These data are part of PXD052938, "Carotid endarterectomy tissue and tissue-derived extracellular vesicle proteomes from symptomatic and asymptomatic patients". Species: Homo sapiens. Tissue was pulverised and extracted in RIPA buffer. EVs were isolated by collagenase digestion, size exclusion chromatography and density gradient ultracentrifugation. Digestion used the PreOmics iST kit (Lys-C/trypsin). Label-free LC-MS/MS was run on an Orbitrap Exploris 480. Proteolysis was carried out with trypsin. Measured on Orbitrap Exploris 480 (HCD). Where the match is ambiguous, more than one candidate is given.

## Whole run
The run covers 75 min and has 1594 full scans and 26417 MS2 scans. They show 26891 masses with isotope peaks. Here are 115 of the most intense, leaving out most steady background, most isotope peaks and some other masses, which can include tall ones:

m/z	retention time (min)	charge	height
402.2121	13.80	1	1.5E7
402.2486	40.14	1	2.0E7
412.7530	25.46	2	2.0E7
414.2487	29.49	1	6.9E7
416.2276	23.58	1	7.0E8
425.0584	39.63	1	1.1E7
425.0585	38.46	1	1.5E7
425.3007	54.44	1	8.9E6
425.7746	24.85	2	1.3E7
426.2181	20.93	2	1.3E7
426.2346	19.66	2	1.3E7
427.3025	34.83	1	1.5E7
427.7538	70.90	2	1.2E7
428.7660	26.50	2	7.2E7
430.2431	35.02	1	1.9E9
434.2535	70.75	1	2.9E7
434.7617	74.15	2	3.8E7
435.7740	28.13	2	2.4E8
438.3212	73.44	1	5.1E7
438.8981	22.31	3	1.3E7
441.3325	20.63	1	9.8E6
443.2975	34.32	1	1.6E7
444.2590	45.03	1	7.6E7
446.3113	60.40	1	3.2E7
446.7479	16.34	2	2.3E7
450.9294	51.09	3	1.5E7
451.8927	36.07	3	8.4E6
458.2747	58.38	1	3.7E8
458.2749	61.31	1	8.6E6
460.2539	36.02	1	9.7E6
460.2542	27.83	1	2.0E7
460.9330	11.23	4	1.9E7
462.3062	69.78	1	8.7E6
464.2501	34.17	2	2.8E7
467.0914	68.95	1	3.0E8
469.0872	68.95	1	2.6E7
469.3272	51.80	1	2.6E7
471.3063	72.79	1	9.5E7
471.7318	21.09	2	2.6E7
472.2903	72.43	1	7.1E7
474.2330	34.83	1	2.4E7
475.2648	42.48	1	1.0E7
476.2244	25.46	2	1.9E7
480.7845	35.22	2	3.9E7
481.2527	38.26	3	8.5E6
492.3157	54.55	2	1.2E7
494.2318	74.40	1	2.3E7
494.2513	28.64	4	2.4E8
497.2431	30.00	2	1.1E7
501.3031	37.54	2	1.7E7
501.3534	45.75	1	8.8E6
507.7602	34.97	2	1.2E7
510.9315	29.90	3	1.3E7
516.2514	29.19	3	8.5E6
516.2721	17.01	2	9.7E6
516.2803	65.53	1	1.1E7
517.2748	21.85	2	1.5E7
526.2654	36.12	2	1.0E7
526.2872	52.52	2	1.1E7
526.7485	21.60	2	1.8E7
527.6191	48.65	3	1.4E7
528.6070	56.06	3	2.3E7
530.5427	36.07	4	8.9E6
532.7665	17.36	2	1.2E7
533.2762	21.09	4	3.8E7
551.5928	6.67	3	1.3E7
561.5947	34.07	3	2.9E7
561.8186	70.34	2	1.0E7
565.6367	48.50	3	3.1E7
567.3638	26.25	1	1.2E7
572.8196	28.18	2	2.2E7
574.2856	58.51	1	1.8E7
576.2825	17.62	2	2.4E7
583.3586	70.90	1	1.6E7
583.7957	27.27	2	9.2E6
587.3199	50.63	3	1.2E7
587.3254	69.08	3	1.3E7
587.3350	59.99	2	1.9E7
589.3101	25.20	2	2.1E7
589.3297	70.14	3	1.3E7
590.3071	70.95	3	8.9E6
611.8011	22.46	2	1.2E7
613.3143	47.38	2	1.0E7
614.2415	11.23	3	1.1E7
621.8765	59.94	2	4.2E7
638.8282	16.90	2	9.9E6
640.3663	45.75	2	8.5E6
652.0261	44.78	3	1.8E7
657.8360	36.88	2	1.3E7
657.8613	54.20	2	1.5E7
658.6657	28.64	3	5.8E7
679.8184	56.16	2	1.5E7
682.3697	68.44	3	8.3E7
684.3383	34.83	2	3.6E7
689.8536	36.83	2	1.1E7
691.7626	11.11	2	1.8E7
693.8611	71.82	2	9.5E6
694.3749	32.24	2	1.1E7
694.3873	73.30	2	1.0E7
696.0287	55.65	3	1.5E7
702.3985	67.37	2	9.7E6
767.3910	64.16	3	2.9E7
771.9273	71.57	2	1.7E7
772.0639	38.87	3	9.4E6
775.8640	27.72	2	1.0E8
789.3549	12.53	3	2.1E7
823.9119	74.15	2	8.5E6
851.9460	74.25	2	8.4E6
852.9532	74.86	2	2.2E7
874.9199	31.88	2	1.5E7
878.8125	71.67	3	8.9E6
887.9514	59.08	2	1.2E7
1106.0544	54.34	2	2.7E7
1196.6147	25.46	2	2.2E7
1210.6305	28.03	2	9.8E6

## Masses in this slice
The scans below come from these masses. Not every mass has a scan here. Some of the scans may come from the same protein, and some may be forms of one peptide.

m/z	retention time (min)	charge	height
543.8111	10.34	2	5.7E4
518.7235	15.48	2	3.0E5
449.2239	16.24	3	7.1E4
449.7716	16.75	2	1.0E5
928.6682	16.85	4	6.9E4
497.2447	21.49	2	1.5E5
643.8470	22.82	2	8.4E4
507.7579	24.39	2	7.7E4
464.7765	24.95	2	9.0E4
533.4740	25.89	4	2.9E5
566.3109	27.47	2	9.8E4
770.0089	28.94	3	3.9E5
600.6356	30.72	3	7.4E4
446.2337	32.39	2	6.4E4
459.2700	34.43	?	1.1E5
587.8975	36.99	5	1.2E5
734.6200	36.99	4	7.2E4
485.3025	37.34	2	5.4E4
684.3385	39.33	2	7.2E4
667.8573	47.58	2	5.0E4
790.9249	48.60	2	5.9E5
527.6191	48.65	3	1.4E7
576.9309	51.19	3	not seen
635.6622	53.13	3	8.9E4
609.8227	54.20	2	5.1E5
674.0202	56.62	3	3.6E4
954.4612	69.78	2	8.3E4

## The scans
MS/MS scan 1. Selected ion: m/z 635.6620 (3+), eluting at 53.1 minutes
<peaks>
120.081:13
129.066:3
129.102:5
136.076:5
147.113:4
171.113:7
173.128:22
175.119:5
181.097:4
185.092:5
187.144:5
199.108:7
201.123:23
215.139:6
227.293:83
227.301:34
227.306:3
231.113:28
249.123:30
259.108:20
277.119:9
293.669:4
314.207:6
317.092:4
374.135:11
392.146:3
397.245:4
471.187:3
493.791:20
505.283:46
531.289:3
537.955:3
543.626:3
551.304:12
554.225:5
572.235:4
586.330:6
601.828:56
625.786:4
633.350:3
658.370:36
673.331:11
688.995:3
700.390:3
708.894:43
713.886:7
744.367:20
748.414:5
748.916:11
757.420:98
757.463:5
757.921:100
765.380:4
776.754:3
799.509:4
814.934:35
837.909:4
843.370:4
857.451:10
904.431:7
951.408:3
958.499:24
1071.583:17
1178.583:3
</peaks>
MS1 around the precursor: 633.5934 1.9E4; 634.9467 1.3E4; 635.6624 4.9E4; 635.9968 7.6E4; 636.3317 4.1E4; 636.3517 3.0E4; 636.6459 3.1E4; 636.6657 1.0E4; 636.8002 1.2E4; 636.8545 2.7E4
Interpretation: EFDPTITDASLSLPSRR - 0.99
From: Caldesmon (CALD1, Q05682)
Interpreted peaks: imm. F = 120.081, int. PT-CO = 171.113, int. SL-CO = 173.128, y1+ = 175.119, int. PT-H2O = 181.097, int. PS = 185.092, int. TI-CO = 187.144, int. PT = 199.108, int. SL = 201.123, int. TI = 215.139, a2+ = 249.123, b2-H2O+ = 259.108, b2+ = 277.119, int. LSL = 314.207, b3-H2O+ = 374.135, b3+ = 392.146, b4-H2O+ = 471.187, y9++ = 493.791, y14+++ = 505.283, y15+++ = 543.626, y10++ = 551.304, b5-H2O+ = 572.235, y11++ = 601.828, y12++ = 658.370, y13++ = 708.894, y14-H2O++ = 748.414, y14++ = 757.420, y14++ 13C = 757.921, y15++ = 814.934

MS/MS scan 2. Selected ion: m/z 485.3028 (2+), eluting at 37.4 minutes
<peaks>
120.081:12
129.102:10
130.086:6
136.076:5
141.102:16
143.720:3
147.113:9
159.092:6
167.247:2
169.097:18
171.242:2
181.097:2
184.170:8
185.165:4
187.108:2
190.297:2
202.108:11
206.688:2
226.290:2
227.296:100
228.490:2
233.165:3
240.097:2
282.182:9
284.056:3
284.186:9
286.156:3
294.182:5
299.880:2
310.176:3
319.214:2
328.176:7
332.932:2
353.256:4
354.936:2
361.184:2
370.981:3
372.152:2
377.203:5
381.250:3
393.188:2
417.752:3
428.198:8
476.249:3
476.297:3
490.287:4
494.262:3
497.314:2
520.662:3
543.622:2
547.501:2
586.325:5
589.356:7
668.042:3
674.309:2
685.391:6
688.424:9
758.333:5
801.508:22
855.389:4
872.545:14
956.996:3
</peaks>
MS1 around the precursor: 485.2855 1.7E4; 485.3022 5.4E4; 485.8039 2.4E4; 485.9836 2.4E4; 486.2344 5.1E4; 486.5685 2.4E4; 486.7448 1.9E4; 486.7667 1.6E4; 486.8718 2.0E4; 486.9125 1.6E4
Interpretation: PALVVLTEK - 0.99
From: Beta-1-syntrophin (SNTB1, Q13884)
Interpreted peaks: y1-H2O+ = 129.102, y1-NH3+ = 130.086, a2+ = 141.102, y1+ = 147.113, b2+ = 169.097, b3+ = 282.182, a4+ = 353.256, y3+ = 377.203, b4+ = 381.250, p-H2O++ = 476.297, y4+ = 490.287, y5+ = 589.356, y6+ = 688.424, y7+ = 801.508, y8+ = 872.545

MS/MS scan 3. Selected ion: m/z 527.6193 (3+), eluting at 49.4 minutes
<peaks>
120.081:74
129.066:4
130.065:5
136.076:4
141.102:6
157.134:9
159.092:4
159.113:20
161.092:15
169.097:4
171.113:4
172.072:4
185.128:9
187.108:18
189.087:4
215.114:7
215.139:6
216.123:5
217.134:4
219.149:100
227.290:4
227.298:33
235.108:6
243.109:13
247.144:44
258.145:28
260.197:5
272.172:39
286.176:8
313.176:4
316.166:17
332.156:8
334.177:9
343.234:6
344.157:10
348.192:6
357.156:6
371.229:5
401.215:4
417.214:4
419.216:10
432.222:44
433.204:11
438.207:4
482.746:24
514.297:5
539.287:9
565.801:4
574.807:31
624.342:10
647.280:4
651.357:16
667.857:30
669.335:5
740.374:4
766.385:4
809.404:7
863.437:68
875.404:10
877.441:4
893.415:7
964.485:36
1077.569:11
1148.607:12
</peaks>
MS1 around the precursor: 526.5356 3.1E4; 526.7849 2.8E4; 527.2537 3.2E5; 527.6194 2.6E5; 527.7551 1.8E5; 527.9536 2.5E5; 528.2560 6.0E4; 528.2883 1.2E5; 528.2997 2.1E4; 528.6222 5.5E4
Interpretation: VFSVAITPDHLEPR - 0.99
From: Collagen alpha-1(VI) chain (COL6A1, P12109)
Interpreted peaks: imm. F = 120.081, int. AI-CO = 157.134, int. SV-CO = 159.113, int. SV-H2O = 169.097, int. VA = 171.113, int. AI = 185.128, int. SV = 187.108, int. IT = 215.139, a2+ = 219.149, int. FS = 235.108, b2+ = 247.144, int. SVA = 258.145, y2+ = 272.172, int. AIT = 286.176, b3-H2O+ = 316.166, b3+ = 334.177, int. SVAI = 371.229, y3+ = 401.215, y7++ = 432.222, y8++ = 482.746, y4+ = 514.297, y9++ = 539.287, y10-H2O++ = 565.801, y10++ = 574.807, y11++ = 624.342, y5+ = 651.357, y12++ = 667.857, y6+ = 766.385, y7+ = 863.437, y8+ = 964.485, y9+ = 1077.569, y10+ = 1148.607

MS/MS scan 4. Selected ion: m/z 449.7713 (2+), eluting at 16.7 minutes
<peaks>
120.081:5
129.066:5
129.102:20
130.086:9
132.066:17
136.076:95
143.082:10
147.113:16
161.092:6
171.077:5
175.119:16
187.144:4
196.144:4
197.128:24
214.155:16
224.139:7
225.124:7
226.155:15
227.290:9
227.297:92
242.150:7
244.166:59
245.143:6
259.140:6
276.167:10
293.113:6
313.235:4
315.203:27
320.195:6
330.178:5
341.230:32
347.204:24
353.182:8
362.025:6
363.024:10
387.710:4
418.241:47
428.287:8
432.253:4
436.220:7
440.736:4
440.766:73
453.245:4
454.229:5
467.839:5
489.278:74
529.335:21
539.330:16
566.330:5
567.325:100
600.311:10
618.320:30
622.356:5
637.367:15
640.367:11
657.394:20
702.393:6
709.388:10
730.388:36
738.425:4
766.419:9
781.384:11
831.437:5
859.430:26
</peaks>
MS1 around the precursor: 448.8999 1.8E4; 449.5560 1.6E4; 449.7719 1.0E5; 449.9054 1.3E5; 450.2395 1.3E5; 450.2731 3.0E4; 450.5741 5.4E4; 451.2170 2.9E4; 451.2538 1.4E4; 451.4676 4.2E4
Interpretation: QLQTLAPK - 0.99
From: 5'-3' exonuclease PLD3 (PLD3, Q8IV08)
Interpreted peaks: y1-H2O+ = 129.102, y1-NH3+ = 130.086, y1+ = 147.113, a2+ = 214.155, b2-H2O+ = 224.139, b2-NH3+ = 225.124, y2-H2O+ = 226.155, b2+ = 242.150, y2+ = 244.166, y3+ = 315.203, y6-H2O++ = 320.195, b3-NH3+ = 353.182, y4+ = 428.287, p-H2O++ = 440.766, b4-H2O+ = 453.245, b4-NH3+ = 454.229, y5+ = 529.335, b5-H2O+ = 566.330, b6-H2O+ = 637.367, y6-NH3+ = 640.367, y6+ = 657.394
Likely interfering peptide: RLAPEYEAAATR/3 at m/z 449.91, with y1+ = 175.119, y2+ = 276.167, b3+ = 341.230, y3+ = 347.204, y4+ = 418.241, y5+ = 489.278, b5+ = 567.325, y6+ = 618.320, b6+ = 730.388, y7+ = 781.384, b7+ = 859.430

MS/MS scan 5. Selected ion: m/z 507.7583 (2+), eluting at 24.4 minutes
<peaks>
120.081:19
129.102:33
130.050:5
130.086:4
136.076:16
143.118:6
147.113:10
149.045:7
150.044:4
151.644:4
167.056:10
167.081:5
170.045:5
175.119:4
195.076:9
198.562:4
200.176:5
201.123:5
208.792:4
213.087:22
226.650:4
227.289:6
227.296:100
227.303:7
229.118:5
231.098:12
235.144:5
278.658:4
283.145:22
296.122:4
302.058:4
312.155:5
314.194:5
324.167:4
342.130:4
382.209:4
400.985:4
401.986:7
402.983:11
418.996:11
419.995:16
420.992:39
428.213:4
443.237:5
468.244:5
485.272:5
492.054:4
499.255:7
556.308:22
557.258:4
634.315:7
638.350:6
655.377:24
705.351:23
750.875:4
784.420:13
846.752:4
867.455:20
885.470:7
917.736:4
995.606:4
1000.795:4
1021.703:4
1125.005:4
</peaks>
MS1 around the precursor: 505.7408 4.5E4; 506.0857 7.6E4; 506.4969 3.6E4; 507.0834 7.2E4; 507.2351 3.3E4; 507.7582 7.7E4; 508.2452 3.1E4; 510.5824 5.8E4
Interpretation: ETEPPKGEK - 0.98
From: AF4/FMR2 family member 4 (AFF4, Q9UHB7)
Interpreted peaks: y1-H2O+ = 129.102, y1-NH3+ = 130.086, y1+ = 147.113, b2-H2O+ = 213.087, b2+ = 231.098, b3-H2O+ = 342.130, y8++ = 443.237, y6-NH3+ = 638.350, y6+ = 655.377, y7+ = 784.420, y8-H2O+ = 867.455, y8+ = 885.470

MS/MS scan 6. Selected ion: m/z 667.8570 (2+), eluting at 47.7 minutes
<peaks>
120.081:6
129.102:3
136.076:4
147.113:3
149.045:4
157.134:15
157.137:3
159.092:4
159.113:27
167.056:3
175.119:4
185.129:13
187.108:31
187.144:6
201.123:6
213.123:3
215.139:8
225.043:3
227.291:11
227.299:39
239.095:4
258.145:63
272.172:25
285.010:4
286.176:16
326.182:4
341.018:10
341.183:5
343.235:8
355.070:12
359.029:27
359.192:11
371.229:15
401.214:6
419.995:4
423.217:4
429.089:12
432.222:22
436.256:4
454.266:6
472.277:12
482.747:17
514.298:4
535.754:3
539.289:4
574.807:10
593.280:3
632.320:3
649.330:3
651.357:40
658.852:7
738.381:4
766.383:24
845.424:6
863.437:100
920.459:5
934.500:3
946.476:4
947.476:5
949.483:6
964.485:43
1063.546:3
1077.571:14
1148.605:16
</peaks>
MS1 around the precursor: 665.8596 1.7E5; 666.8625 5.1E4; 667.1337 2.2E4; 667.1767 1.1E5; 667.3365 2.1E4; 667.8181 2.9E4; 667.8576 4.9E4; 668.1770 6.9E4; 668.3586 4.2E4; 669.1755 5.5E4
Against scan 3, the neutral mass is about 246.14 Da lighter. Shared peaks include scan 3's y7+, y7++, y8+, y8++, y9+, y9++, y10+ and y10++.
Interpretation: SVAITPDHLEPR - 0.99
From: Collagen alpha-1(VI) chain (COL6A1, P12109)
Interpreted peaks: int. AI-CO = 157.134, a2+ = 159.113, y1+ = 175.119, int. AI = 185.129, b2+ = 187.108, int. IT-CO = 187.144, int. IT = 215.139, b3+ = 258.145, y2+ = 272.172, int. AIT = 286.176, a4+ = 343.235, b4+ = 371.229, y3+ = 401.214, y7-H2O++ = 423.217, y7++ = 432.222, b5-H2O+ = 454.266, b5+ = 472.277, y8++ = 482.747, y4+ = 514.298, y9++ = 539.289, y10++ = 574.807, y5+ = 651.357, p-H2O++ = 658.852, y6+ = 766.383, y7-H2O+ = 845.424, y7+ = 863.437, b9+ = 934.500, y8-H2O+ = 946.476, y8+ = 964.485, b10+ = 1063.546, y9+ = 1077.571, y10+ = 1148.605

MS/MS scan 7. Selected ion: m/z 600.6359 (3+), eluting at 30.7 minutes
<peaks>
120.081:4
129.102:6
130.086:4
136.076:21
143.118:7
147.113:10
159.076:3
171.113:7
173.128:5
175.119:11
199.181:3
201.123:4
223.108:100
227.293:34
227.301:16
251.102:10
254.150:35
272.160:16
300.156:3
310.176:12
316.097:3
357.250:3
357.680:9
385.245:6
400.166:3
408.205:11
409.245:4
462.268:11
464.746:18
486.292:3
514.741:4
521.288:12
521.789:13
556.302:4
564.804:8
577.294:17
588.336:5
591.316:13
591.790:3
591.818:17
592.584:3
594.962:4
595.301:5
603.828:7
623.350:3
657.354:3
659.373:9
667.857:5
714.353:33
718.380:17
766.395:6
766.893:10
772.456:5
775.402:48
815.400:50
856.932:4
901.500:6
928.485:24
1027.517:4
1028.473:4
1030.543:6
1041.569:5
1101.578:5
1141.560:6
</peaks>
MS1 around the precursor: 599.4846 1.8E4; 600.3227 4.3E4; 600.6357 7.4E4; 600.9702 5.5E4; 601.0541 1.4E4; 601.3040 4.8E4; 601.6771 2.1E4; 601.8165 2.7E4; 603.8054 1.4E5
Interpretation: SYNTQGRDNELLVYK - 0.99
From: Serum amyloid P-component (APCS, P02743)
Interpreted peaks: y1-H2O+ = 129.102, y1-NH3+ = 130.086, imm. Y = 136.076, y1+ = 147.113, a2+ = 223.108, b2+ = 251.102, y2+ = 310.176, y3+ = 409.245, p-NH3+++ = 594.962, p-NH3+++ 13C = 595.301, y10++ = 603.828, y11++ = 667.857, y12++ = 718.380, y13-H2O++ = 766.395, y13-NH3++ = 766.893, y13++ = 775.402, y14++ = 856.932

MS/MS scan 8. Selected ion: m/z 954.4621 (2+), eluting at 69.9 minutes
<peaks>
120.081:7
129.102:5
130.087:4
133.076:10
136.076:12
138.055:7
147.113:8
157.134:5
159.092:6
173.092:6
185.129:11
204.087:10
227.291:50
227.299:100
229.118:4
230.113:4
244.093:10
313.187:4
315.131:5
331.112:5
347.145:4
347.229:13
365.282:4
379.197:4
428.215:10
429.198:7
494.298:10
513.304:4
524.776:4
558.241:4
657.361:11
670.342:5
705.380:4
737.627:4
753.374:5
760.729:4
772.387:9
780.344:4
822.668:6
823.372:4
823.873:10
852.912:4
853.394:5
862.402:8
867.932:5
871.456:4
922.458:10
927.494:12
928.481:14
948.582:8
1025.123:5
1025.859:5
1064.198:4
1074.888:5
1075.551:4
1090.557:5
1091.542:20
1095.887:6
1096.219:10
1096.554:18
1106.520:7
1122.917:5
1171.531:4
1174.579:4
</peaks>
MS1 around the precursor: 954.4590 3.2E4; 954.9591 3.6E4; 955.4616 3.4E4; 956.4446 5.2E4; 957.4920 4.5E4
Interpretation: IAQDLEM(ox)YGVN(deam)YFSIK - 0.99
From: Moesin (MSN, P26038)
Interpreted peaks: imm. F = 120.081, y1-H2O+ = 129.102, y1-NH3+ = 130.087, imm. Y = 136.076, y1+ = 147.113, a2+ = 157.134, b2+ = 185.129, b3+ = 313.187, int. AQD = 315.131, y3+ = 347.229, b4+ = 428.215, y4+ = 494.298, y5+ = 657.361, b6+ = 670.342, b7-CH4SO+ = 753.374, y6+ = 772.387, y14-H2O++ = 853.394, y14++ = 862.402, y7+ = 871.456, p-CH4SO++ = 922.458, y8+ = 928.481, y9+ = 1091.542, y10-CH4SO+ = 1174.579

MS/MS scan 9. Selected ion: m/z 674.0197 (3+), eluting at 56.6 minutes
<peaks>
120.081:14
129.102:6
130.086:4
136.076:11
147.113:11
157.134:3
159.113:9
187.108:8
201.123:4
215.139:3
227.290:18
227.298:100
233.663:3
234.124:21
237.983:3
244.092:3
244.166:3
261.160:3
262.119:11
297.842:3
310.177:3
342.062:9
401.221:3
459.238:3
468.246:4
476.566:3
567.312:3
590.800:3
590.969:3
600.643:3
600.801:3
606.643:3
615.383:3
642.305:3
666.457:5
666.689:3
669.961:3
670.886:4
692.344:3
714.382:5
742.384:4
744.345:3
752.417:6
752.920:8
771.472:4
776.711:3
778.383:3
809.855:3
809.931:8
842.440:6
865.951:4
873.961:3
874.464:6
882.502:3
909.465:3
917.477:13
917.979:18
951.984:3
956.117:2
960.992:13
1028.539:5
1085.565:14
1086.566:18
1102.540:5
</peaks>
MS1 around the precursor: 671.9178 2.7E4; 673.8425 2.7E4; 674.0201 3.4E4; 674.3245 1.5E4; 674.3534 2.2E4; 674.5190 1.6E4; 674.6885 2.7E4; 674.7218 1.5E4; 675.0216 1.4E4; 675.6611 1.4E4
Interpretation: VSSQDYGRDLQGVQNLLK - 0.99
From: Spectrin alpha chain, erythrocytic 1 (SPTA1, P02549)
Interpreted peaks: y1-H2O+ = 129.102, y1-NH3+ = 130.086, imm. Y = 136.076, y1+ = 147.113, a2+ = 159.113, b2+ = 187.108, y4++ = 244.166, y5+ = 615.383, y12++ = 670.886, y13++ = 752.417, y13++ 13C = 752.920, y7+ = 771.472, y14++ = 809.931, y15++ = 873.961, y8-NH3+ = 882.502, y16++ = 917.477, y16++ 13C = 917.979, y17-H2O++ = 951.984, y17++ = 960.992

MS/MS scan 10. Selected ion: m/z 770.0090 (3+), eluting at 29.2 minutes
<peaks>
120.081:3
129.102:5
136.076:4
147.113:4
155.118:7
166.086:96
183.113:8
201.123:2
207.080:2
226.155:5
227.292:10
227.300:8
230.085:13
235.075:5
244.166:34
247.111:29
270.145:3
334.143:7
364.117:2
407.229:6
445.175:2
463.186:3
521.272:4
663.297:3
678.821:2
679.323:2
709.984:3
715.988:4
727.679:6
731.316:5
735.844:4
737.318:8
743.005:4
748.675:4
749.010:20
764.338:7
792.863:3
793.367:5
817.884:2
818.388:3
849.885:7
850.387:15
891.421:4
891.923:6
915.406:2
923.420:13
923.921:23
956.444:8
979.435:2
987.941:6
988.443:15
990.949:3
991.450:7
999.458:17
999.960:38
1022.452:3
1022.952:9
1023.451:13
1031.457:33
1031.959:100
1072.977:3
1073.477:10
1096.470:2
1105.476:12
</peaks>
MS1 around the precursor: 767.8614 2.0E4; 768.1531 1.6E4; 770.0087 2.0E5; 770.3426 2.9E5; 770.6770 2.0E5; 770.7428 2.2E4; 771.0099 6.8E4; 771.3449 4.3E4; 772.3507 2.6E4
Interpretation: VM(ox)SEFNNNFRQQM(ox)ENYPK - 0.99
From: CD63 antigen (CD63, P08962)
Interpreted peaks: imm. F = 120.081, y1-H2O+ = 129.102, imm. Y = 136.076, y1+ = 147.113, b2-CH4SO+ = 183.113, y2-H2O+ = 226.155, y2+ = 244.166, b2+ = 247.111, b3-CH4SO+ = 270.145, b3+ = 334.143, int. M(ox)SE = 364.117, y3+ = 407.229, b4-H2O+ = 445.175, b4+ = 463.186, y4+ = 521.272, y10++ = 678.821, y10++ 13C = 679.323, y11++ = 735.844, p-CH4SO+++ = 748.675, p-NH3+++ = 764.338, y12++ = 792.863, y12++ 13C = 793.367, y13-CH4SO++ = 817.884, y13-CH4SO++ 13C = 818.388, y13++ = 849.885, y14-CH4SO++ = 891.421, y14-CH4SO++ 13C = 891.923, y14++ = 923.420, y14++ 13C = 923.921, y15-NH3++ = 979.435, y15++ = 987.941, y15++ 13C = 988.443, y16-CH4SO++ = 999.458, y16-CH4SO++ 13C = 999.960, y16-H2O++ = 1022.452, y16-NH3++ = 1022.952, y16-NH3++ 13C = 1023.451, y16++ = 1031.457, y17-NH3++ = 1096.470

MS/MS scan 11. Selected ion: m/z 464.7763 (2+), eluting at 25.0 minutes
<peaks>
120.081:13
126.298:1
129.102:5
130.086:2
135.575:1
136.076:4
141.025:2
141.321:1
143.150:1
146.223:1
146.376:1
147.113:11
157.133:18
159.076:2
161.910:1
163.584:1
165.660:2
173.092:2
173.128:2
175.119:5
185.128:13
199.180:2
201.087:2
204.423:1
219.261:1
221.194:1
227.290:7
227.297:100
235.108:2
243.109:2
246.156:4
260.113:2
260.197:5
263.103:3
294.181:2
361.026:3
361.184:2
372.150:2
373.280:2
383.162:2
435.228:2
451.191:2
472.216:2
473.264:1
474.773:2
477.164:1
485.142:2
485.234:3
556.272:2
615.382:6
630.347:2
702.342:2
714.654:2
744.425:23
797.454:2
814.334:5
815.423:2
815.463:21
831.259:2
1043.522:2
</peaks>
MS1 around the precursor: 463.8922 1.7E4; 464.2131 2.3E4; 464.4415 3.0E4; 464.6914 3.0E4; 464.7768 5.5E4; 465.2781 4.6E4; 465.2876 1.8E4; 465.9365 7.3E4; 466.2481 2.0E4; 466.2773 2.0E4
Interpretation: LAENQLLK - 0.99
From: Mimecan (OGN, P20774)
Interpreted peaks: y1-H2O+ = 129.102, y1-NH3+ = 130.086, y1+ = 147.113, a2+ = 157.133, b2+ = 185.128, y2+ = 260.197, int. ENQ = 372.150, y3+ = 373.280, int. ENQL = 485.234, b5+ = 556.272, y5+ = 615.382, y6+ = 744.425, y7-H2O+ = 797.454, y7+ = 815.463

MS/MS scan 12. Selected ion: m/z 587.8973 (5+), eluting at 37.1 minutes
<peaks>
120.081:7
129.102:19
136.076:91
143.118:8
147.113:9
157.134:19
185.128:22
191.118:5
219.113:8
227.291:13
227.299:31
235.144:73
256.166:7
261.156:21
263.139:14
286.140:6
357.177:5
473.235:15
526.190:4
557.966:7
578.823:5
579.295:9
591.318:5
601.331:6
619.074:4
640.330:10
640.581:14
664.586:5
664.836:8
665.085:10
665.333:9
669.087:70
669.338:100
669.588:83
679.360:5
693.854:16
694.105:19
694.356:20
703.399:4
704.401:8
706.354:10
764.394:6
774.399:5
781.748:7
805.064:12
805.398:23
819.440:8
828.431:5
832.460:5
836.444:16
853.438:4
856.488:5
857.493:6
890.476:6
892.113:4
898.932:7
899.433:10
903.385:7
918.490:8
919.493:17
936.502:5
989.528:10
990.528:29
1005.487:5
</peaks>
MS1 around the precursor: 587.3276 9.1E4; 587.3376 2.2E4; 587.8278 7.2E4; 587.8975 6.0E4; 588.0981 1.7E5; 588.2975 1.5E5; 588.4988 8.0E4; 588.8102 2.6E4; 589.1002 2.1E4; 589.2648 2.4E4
Interpretation: YVDSEGHLYTVPIREQGNIYKPN(deam)NK - 0.85
From: Caveolin-1 (CAV1, Q03135)
Interpreted peaks: y1-H2O+ = 129.102, imm. Y = 136.076, y1+ = 147.113, a2+ = 235.144, y2+ = 261.156, b2+ = 263.139, y4+ = 473.235, y14+++ = 557.966, y5+ = 601.331, y6+ = 764.394, y14++ = 836.444, y22+++ = 853.438, y16++ = 936.502

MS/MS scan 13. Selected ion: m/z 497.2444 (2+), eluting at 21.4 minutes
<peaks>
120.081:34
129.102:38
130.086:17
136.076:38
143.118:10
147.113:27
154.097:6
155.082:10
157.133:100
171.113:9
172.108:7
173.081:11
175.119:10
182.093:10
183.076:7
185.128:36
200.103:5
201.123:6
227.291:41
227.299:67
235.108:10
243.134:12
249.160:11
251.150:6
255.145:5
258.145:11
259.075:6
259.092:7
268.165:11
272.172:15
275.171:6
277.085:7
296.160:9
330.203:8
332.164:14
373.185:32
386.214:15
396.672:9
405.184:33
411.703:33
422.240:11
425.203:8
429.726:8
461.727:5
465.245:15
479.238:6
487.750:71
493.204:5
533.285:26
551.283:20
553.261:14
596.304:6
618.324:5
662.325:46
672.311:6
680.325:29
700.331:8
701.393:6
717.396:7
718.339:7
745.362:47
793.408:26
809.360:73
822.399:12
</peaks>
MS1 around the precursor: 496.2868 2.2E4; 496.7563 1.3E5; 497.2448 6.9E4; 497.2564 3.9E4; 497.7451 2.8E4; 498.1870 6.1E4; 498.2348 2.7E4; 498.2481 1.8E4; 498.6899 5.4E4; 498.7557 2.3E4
Interpretation: AIM(ox)EFNPR - 0.99
From: Integrin alpha-M (ITGAM, P11215)
Interpreted peaks: imm. F = 120.081, a2+ = 157.133, y1+ = 175.119, b2+ = 185.128, y2-NH3+ = 255.145, b3-CH4SO+ = 268.165, y2+ = 272.172, b3+ = 332.164, y6-CH4SO++ = 373.185, y3+ = 386.214, y6-NH3++ = 396.672, y6++ = 405.184, y7-CH4SO++ = 429.726, y7++ = 461.727, p-CH4SO++ = 465.245, y4+ = 533.285, y5+ = 662.325, y6-CH4SO+ = 745.362, y6+ = 809.360
Likely interfering peptide: QALEEFQK/2 at m/z 496.76, with y1+ = 147.113, b2+ = 200.103, y2+ = 275.171, y3+ = 422.240, y4+ = 551.283, y5+ = 680.325, b6+ = 718.339, y6+ = 793.408

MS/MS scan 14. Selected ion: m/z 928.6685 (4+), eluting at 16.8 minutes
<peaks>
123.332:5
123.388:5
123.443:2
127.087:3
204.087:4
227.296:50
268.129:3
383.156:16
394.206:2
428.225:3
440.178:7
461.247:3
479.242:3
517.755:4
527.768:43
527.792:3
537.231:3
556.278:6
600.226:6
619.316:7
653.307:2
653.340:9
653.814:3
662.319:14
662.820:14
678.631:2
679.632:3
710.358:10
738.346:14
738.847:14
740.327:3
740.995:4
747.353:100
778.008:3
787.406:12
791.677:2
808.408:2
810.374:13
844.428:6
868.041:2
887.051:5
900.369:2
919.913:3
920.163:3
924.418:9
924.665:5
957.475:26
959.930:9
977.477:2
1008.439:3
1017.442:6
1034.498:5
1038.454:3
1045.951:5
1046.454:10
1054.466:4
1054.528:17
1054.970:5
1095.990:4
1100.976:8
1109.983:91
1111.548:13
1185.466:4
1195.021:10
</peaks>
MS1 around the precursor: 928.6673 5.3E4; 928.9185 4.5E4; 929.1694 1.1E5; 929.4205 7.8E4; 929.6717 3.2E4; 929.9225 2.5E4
Interpretation: VGDRGPAGPP(ox)GGP(ox)GDKGDP(ox)GEDGQP(ox)GPDGPP(ox)GPAGTTGQR - 0.35
From: Collagen alpha-2(V) chain (COL5A2, P05997), if the peptide is right
Interpreted peaks: int. GPP(ox) = 268.129, int. P(ox)GPD = 383.156, y8++ = 394.206, b4+ = 428.225, int. P(ox)GPDG = 440.178, y4+ = 461.247, y10++ = 479.242, b12++ = 517.755, y11++ = 527.768, int. P(ox)GPDGP = 537.231, y12++ = 556.278, int. P(ox)GEDGQ = 600.226, y6+ = 619.316, y14-H2O++ = 653.307, b7+ = 653.340, y14-H2O++ 13C = 653.814, y14++ = 662.319, y14++ 13C = 662.820, b22+++ = 678.631, b8+ = 710.358, y16-H2O++ = 738.346, y16-H2O++ 13C = 738.847, b24+++ = 740.327, y16++ = 747.353, b25+++ = 778.008, y8+ = 787.406, b18++ = 810.374, y9+ = 844.428, p-NH3++++ = 924.418, p-NH3++++ 13C = 924.665, y10+ = 957.475, b21++ = 959.930, b11+ = 977.477, b22-H2O++ = 1008.439, b22++ = 1017.442, b12+ = 1034.498, y22-NH3++ = 1038.454, b23++ = 1045.951, b23++ 13C = 1046.454, y11+ = 1054.528, b24-H2O++ = 1100.976, b24++ = 1109.983, y12+ = 1111.548, b26++ = 1195.021

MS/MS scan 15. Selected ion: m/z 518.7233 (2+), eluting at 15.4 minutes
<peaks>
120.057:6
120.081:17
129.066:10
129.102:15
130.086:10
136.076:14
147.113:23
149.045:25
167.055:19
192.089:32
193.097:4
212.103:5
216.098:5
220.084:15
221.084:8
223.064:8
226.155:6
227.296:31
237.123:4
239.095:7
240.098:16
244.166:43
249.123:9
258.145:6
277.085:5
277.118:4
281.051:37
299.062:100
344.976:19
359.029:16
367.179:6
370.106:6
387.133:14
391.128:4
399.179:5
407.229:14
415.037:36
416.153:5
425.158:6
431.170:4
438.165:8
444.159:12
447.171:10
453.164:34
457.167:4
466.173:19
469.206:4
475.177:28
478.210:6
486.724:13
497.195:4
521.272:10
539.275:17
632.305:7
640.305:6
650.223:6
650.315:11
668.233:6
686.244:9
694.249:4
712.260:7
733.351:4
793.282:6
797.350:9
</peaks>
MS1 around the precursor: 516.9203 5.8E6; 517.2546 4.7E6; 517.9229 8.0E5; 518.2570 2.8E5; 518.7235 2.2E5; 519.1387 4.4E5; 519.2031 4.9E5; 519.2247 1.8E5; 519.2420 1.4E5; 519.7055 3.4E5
Against scan 10, the neutral mass is about 1271.57 Da lighter. Shared peaks include scan 10's y1+, y2+, y3+ and y4+.
Interpretation: (pyro)-QQM(ox)ENYPK - 0.99
From: CD63 antigen (CD63, P08962)
Interpreted peaks: y1-H2O+ = 129.102, y1-NH3+ = 130.086, imm. Y = 136.076, y1+ = 147.113, a2+ = 212.103, y2-H2O+ = 226.155, b2+ = 240.098, y2+ = 244.166, y6-CH4SO++ = 367.179, b3-NH3+ = 370.106, b3+ = 387.133, int. M(ox)EN = 391.128, y6++ = 399.179, y3+ = 407.229, p-CH4SO++ = 486.724, y4+ = 521.272, y5-H2O+ = 632.305, y5+ = 650.315, y6-CH4SO+ = 733.351, b6+ = 793.282, y6+ = 797.350

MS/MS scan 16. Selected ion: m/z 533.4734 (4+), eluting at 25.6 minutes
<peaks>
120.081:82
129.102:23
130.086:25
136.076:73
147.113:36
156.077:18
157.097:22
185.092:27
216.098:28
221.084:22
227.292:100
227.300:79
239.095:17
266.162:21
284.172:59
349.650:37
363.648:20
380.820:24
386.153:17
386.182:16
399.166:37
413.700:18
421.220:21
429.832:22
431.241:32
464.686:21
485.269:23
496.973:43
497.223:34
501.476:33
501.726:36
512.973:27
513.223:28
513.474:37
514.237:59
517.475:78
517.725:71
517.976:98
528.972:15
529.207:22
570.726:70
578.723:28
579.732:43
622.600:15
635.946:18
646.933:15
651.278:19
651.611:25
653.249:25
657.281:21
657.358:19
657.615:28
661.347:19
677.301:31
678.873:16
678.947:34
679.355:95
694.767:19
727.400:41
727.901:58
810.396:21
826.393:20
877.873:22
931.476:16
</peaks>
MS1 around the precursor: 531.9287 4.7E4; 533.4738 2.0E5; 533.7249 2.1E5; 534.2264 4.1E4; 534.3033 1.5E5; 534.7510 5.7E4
Interpretation: PSQM(ox)EHAMETM(diox)MFTFHK - 0.80; else PSQM(ox)EHAMETMM(diox)FTFHK - 0.05
Localization is not certain.
From: Protein S100-A10 (S100A10, P60903)
Interpreted peaks, assuming the first: imm. F = 120.081, y1-H2O+ = 129.102, y1-NH3+ = 130.086, y1+ = 147.113, a2+ = 157.097, b2+ = 185.092, y2-H2O+ = 266.162, y2+ = 284.172, b6++ = 363.648, int. TFH = 386.182, b7++ = 399.166, y3+ = 431.241, b8++ = 464.686, p-CH4SO++++ = 517.475, p-CH4SO++++ 13C = 517.725, p-CH4SO++++ 13C2 = 517.976, p-H2O++++ = 528.972, b9++ = 529.207, b10-H2O++ = 570.726, b10++ = 579.732, y5-H2O+ = 661.347, y5+ = 679.355, y6+ = 810.396

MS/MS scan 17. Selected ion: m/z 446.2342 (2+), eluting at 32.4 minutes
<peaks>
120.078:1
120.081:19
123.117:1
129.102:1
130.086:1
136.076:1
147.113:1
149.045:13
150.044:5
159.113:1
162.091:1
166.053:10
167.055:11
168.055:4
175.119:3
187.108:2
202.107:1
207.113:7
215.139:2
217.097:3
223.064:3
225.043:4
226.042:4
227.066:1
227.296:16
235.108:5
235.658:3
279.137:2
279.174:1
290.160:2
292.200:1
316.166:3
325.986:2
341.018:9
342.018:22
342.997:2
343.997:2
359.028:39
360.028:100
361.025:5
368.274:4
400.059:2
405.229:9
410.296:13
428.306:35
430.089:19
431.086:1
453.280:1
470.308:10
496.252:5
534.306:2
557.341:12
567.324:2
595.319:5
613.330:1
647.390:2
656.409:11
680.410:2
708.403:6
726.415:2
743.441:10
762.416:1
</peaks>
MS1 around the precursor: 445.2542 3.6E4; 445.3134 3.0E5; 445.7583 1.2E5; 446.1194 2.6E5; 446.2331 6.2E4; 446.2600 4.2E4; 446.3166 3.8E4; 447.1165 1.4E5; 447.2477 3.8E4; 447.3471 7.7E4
Interpretation: EDLRVLM(ox) - 0.90
From: Protein S100-A10 (S100A10, P60903)
Interpreted peaks: y1+ = 166.053, y2-CH4SO+ = 215.139, b2-H2O+ = 227.066, y2+ = 279.137, y4-CH4SO+ = 470.308, b4-H2O+ = 496.252, y4+ = 534.306, b5-H2O+ = 595.319, b5+ = 613.330, y5+ = 647.390, b6-H2O+ = 708.403, b6+ = 726.415, y6+ = 762.416

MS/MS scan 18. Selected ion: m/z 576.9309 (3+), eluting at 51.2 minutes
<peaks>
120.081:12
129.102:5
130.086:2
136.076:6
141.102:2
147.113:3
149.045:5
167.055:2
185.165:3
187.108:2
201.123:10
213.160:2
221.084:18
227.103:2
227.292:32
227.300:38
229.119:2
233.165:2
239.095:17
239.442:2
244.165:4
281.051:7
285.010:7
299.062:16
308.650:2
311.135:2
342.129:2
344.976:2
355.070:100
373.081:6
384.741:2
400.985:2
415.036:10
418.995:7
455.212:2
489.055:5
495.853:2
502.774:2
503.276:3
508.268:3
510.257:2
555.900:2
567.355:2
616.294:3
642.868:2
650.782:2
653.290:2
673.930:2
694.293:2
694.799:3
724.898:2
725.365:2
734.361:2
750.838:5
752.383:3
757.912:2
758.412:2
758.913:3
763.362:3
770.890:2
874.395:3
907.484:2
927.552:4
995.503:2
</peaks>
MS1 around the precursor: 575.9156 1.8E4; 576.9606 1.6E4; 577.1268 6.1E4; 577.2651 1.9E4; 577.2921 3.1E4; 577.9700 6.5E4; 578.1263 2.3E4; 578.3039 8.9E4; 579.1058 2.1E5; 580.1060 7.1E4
Interpretation: DLISHDEM(ox)FSDIYK - 0.40
From: Translationally-controlled tumor protein (TPT1, P13693), if the peptide is right
Interpreted peaks: imm. F = 120.081, y1-H2O+ = 129.102, y1-NH3+ = 130.086, imm. Y = 136.076, y1+ = 147.113, a2+ = 201.123, b2+ = 229.119, y10++ = 650.782, y11++ = 694.293, y11++ 13C = 694.799, y12++ = 750.838

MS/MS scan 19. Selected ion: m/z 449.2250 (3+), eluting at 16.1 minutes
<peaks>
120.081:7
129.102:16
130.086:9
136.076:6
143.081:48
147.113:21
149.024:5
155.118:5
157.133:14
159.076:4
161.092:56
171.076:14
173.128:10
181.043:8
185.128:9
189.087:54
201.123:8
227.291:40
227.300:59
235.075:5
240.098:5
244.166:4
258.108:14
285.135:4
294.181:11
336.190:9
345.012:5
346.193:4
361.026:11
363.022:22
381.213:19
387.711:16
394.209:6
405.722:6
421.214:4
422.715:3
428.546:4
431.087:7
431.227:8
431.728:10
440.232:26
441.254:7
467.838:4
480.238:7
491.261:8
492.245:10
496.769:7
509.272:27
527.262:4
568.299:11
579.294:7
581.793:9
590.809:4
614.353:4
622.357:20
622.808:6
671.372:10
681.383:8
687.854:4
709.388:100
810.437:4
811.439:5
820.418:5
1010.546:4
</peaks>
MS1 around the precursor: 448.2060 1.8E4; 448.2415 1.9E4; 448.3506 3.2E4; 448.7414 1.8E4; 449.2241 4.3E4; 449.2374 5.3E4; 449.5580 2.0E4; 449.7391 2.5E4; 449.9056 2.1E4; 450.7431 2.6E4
Interpretation: TSM(ox)ESLIHHFK - 0.99
From: NADH dehydrogenase [ubiquinone] iron-sulfur protein 2, mitochondrial (NDUFS2, O75306)
Interpreted peaks: imm. F = 120.081, y1-H2O+ = 129.102, y1-NH3+ = 130.086, y1+ = 147.113, a2+ = 161.092, b2-H2O+ = 171.076, b2+ = 189.087, y2+ = 294.181, y7++ = 441.254, y8-H2O++ = 496.769, y4+ = 568.299, y9++ = 579.294, y10-CH4SO++ = 590.809, y10++ = 622.808, y5+ = 681.383, y8+ = 1010.546

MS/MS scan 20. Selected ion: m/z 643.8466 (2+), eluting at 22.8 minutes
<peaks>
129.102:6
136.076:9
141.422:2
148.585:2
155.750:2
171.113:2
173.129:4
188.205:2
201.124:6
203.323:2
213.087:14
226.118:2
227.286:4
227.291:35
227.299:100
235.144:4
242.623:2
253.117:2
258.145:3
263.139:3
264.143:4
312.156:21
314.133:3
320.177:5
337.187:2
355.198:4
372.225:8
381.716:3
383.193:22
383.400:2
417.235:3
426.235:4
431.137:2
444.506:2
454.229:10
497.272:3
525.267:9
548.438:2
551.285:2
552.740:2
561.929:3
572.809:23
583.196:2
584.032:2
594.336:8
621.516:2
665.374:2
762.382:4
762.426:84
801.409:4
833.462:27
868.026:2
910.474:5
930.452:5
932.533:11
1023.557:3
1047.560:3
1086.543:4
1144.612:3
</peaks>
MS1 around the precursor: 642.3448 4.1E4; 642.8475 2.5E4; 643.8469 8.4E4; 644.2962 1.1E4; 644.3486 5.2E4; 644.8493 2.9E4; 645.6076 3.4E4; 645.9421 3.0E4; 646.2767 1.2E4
Interpretation: AAPDVAPAPGPAPR - 0.99
From: Voltage-gated hydrogen channel 1 (HVCN1, Q96D96)
Interpreted peaks: int. APG = 226.118, int. PDV = 312.156, int. APAP = 337.187, y8++ = 381.716, int. APDV = 383.193, y9++ = 417.235, a5+ = 426.235, b5+ = 454.229, a6+ = 497.272, b6+ = 525.267, int. PDVAPA = 551.285, y12++ = 572.809, y6+ = 594.336, y7+ = 665.374, y8+ = 762.426, y9+ = 833.462, y10+ = 932.533, y11+ = 1047.560, y12+ = 1144.612

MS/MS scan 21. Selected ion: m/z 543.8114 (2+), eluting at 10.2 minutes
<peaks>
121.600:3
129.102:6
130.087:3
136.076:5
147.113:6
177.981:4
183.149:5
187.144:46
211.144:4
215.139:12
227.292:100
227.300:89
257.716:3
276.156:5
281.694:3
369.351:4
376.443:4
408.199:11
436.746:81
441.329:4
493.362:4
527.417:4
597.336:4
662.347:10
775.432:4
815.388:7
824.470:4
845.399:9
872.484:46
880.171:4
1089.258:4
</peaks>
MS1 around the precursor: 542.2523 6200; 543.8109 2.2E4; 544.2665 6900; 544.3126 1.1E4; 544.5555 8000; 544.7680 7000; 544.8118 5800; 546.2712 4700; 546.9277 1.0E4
Interpretation: TIPITREEK - 0.99
From: Alpha-crystallin B chain (CRYAB, P02511)
Interpreted peaks: y1-H2O+ = 129.102, y1-NH3+ = 130.087, y1+ = 147.113, int. IP-CO = 183.149, a2+ = 187.144, int. IP = 211.144, b2+ = 215.139, y2+ = 276.156, y7++ = 436.746, int. PITRE = 597.336, y5+ = 662.347, y6+ = 775.432, y7+ = 872.484

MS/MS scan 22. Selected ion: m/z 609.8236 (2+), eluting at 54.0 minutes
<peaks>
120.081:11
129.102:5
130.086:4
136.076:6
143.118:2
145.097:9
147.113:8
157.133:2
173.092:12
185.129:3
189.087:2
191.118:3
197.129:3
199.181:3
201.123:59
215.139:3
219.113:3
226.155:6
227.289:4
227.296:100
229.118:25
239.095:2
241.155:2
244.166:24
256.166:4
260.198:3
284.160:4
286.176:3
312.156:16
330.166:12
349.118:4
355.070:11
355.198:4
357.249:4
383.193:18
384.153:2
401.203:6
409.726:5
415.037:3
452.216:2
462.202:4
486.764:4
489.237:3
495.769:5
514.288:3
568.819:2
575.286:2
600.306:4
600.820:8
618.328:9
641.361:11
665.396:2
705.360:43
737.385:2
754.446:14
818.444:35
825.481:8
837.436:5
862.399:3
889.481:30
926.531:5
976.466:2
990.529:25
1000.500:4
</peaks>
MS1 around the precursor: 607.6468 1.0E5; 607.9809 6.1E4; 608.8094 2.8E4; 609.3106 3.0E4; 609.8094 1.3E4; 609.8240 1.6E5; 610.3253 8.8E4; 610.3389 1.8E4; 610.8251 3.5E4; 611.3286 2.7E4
Interpretation: DLTALSNM(ox)LPK - 0.99
From: Aminopeptidase N (ANPEP, P15144)
Interpreted peaks: y1-H2O+ = 129.102, y1-NH3+ = 130.086, int. TA-CO = 145.097, y1+ = 147.113, int. AL-CO = 157.133, int. TA = 173.092, int. AL = 185.129, int. LT-H2O = 197.129, a2+ = 201.123, int. LT = 215.139, y2-H2O+ = 226.155, b2+ = 229.118, y2+ = 244.166, int. LTA = 286.176, b3-H2O+ = 312.156, b3+ = 330.166, int. SNM(ox) = 349.118, y3+ = 357.249, b4-H2O+ = 383.193, b4+ = 401.203, y7++ = 409.726, int. LSNM(ox) = 462.202, y9-H2O++ = 486.764, y9++ = 495.769, b5+ = 514.288, p-H2O++ = 600.820, y5+ = 618.328, y6-CH4SO+ = 641.361, y6+ = 705.360, y7-CH4SO+ = 754.446, y7+ = 818.444, y8-CH4SO+ = 825.481, b8+ = 862.399, y8+ = 889.481, y9-CH4SO+ = 926.531, y9+ = 990.529

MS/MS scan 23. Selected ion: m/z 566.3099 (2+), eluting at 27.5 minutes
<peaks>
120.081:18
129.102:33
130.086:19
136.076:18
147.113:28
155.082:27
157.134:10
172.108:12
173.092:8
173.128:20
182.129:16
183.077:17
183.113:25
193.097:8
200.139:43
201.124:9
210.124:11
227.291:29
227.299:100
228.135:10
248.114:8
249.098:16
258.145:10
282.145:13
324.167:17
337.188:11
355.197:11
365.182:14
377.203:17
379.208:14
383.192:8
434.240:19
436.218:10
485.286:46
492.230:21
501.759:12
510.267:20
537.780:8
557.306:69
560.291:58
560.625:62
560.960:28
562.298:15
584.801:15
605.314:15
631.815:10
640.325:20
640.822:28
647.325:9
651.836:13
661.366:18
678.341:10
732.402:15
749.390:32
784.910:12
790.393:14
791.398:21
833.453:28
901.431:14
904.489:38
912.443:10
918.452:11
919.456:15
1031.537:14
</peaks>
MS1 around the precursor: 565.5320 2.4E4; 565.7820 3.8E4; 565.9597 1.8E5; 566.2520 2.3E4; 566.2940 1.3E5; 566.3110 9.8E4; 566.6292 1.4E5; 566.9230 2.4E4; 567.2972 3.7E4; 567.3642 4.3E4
Interpretation: QVATAVQWTK - 0.99
From: Integrin alpha-5 (ITGA5, P08648)
Interpreted peaks: y1-H2O+ = 129.102, y1-NH3+ = 130.086, y1+ = 147.113, a2+ = 200.139, b2-H2O+ = 210.124, b2+ = 228.135, b3-NH3+ = 282.145, b4-NH3+ = 383.192, y3+ = 434.240, p-H2O++ = 557.306, y4+ = 562.298, y5+ = 661.366, y6+ = 732.402, y7+ = 833.453, y8+ = 904.489

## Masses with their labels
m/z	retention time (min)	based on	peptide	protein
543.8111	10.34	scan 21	TIPITREEK	CRYAB
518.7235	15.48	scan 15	(pyro)-QQM(ox)ENYPK	CD63
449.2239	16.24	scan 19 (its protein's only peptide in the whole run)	TSM(ox)ESLIHHFK	NDUFS2 (rests on one peptide)
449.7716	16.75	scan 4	QLQTLAPK	PLD3
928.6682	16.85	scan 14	VGDRGPAGPP(ox)GGP(ox)GDKGDP(ox)GEDGQP(ox)GPDGPP(ox)GPAGTTGQR (only a guess)	COL5A2, if the peptide is right
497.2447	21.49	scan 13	AIM(ox)EFNPR	ITGAM
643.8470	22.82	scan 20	AAPDVAPAPGPAPR	HVCN1
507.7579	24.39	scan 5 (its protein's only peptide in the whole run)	ETEPPKGEK	AFF4 (rests on one peptide)
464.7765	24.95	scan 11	LAENQLLK	OGN
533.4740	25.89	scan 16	PSQM(ox)EHAMETM(diox)MFTFHK (site uncertain)	S100A10
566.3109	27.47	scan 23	QVATAVQWTK	ITGA5
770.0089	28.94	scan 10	VM(ox)SEFNNNFRQQM(ox)ENYPK	CD63
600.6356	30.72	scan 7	SYNTQGRDNELLVYK	APCS
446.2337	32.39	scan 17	EDLRVLM(ox)	S100A10
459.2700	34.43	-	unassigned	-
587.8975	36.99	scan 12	YVDSEGHLYTVPIREQGNIYKPN(deam)NK	CAV1
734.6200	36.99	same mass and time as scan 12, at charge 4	YVDSEGHLYTVPIREQGNIYKPN(deam)NK	CAV1
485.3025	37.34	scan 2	PALVVLTEK	SNTB1
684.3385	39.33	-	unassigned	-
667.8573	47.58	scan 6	SVAITPDHLEPR	COL6A1
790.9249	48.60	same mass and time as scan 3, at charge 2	VFSVAITPDHLEPR	COL6A1
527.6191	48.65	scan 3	VFSVAITPDHLEPR	COL6A1
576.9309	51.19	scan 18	DLISHDEM(ox)FSDIYK (only a guess)	TPT1, if the peptide is right
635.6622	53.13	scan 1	EFDPTITDASLSLPSRR	CALD1
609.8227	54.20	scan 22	DLTALSNM(ox)LPK	ANPEP
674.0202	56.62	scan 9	VSSQDYGRDLQGVQNLLK	SPTA1
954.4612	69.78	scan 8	IAQDLEM(ox)YGVN(deam)YFSIK	MSN

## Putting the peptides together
- Scans 3 and 6: 2 peptides of Collagen alpha-1(VI) chain (COL6A1, P12109). These scans cover residues 186-199 of its 1028 residues.
- Scans 10 and 15: 2 peptides of CD63 antigen (CD63, P08962). These scans cover residues 111-128 of its 238 residues.
- Scans 16 and 17: 2 peptides of Protein S100-A10 (S100A10, P60903). These scans cover residues 2-18 and 29-35 of its 97 residues.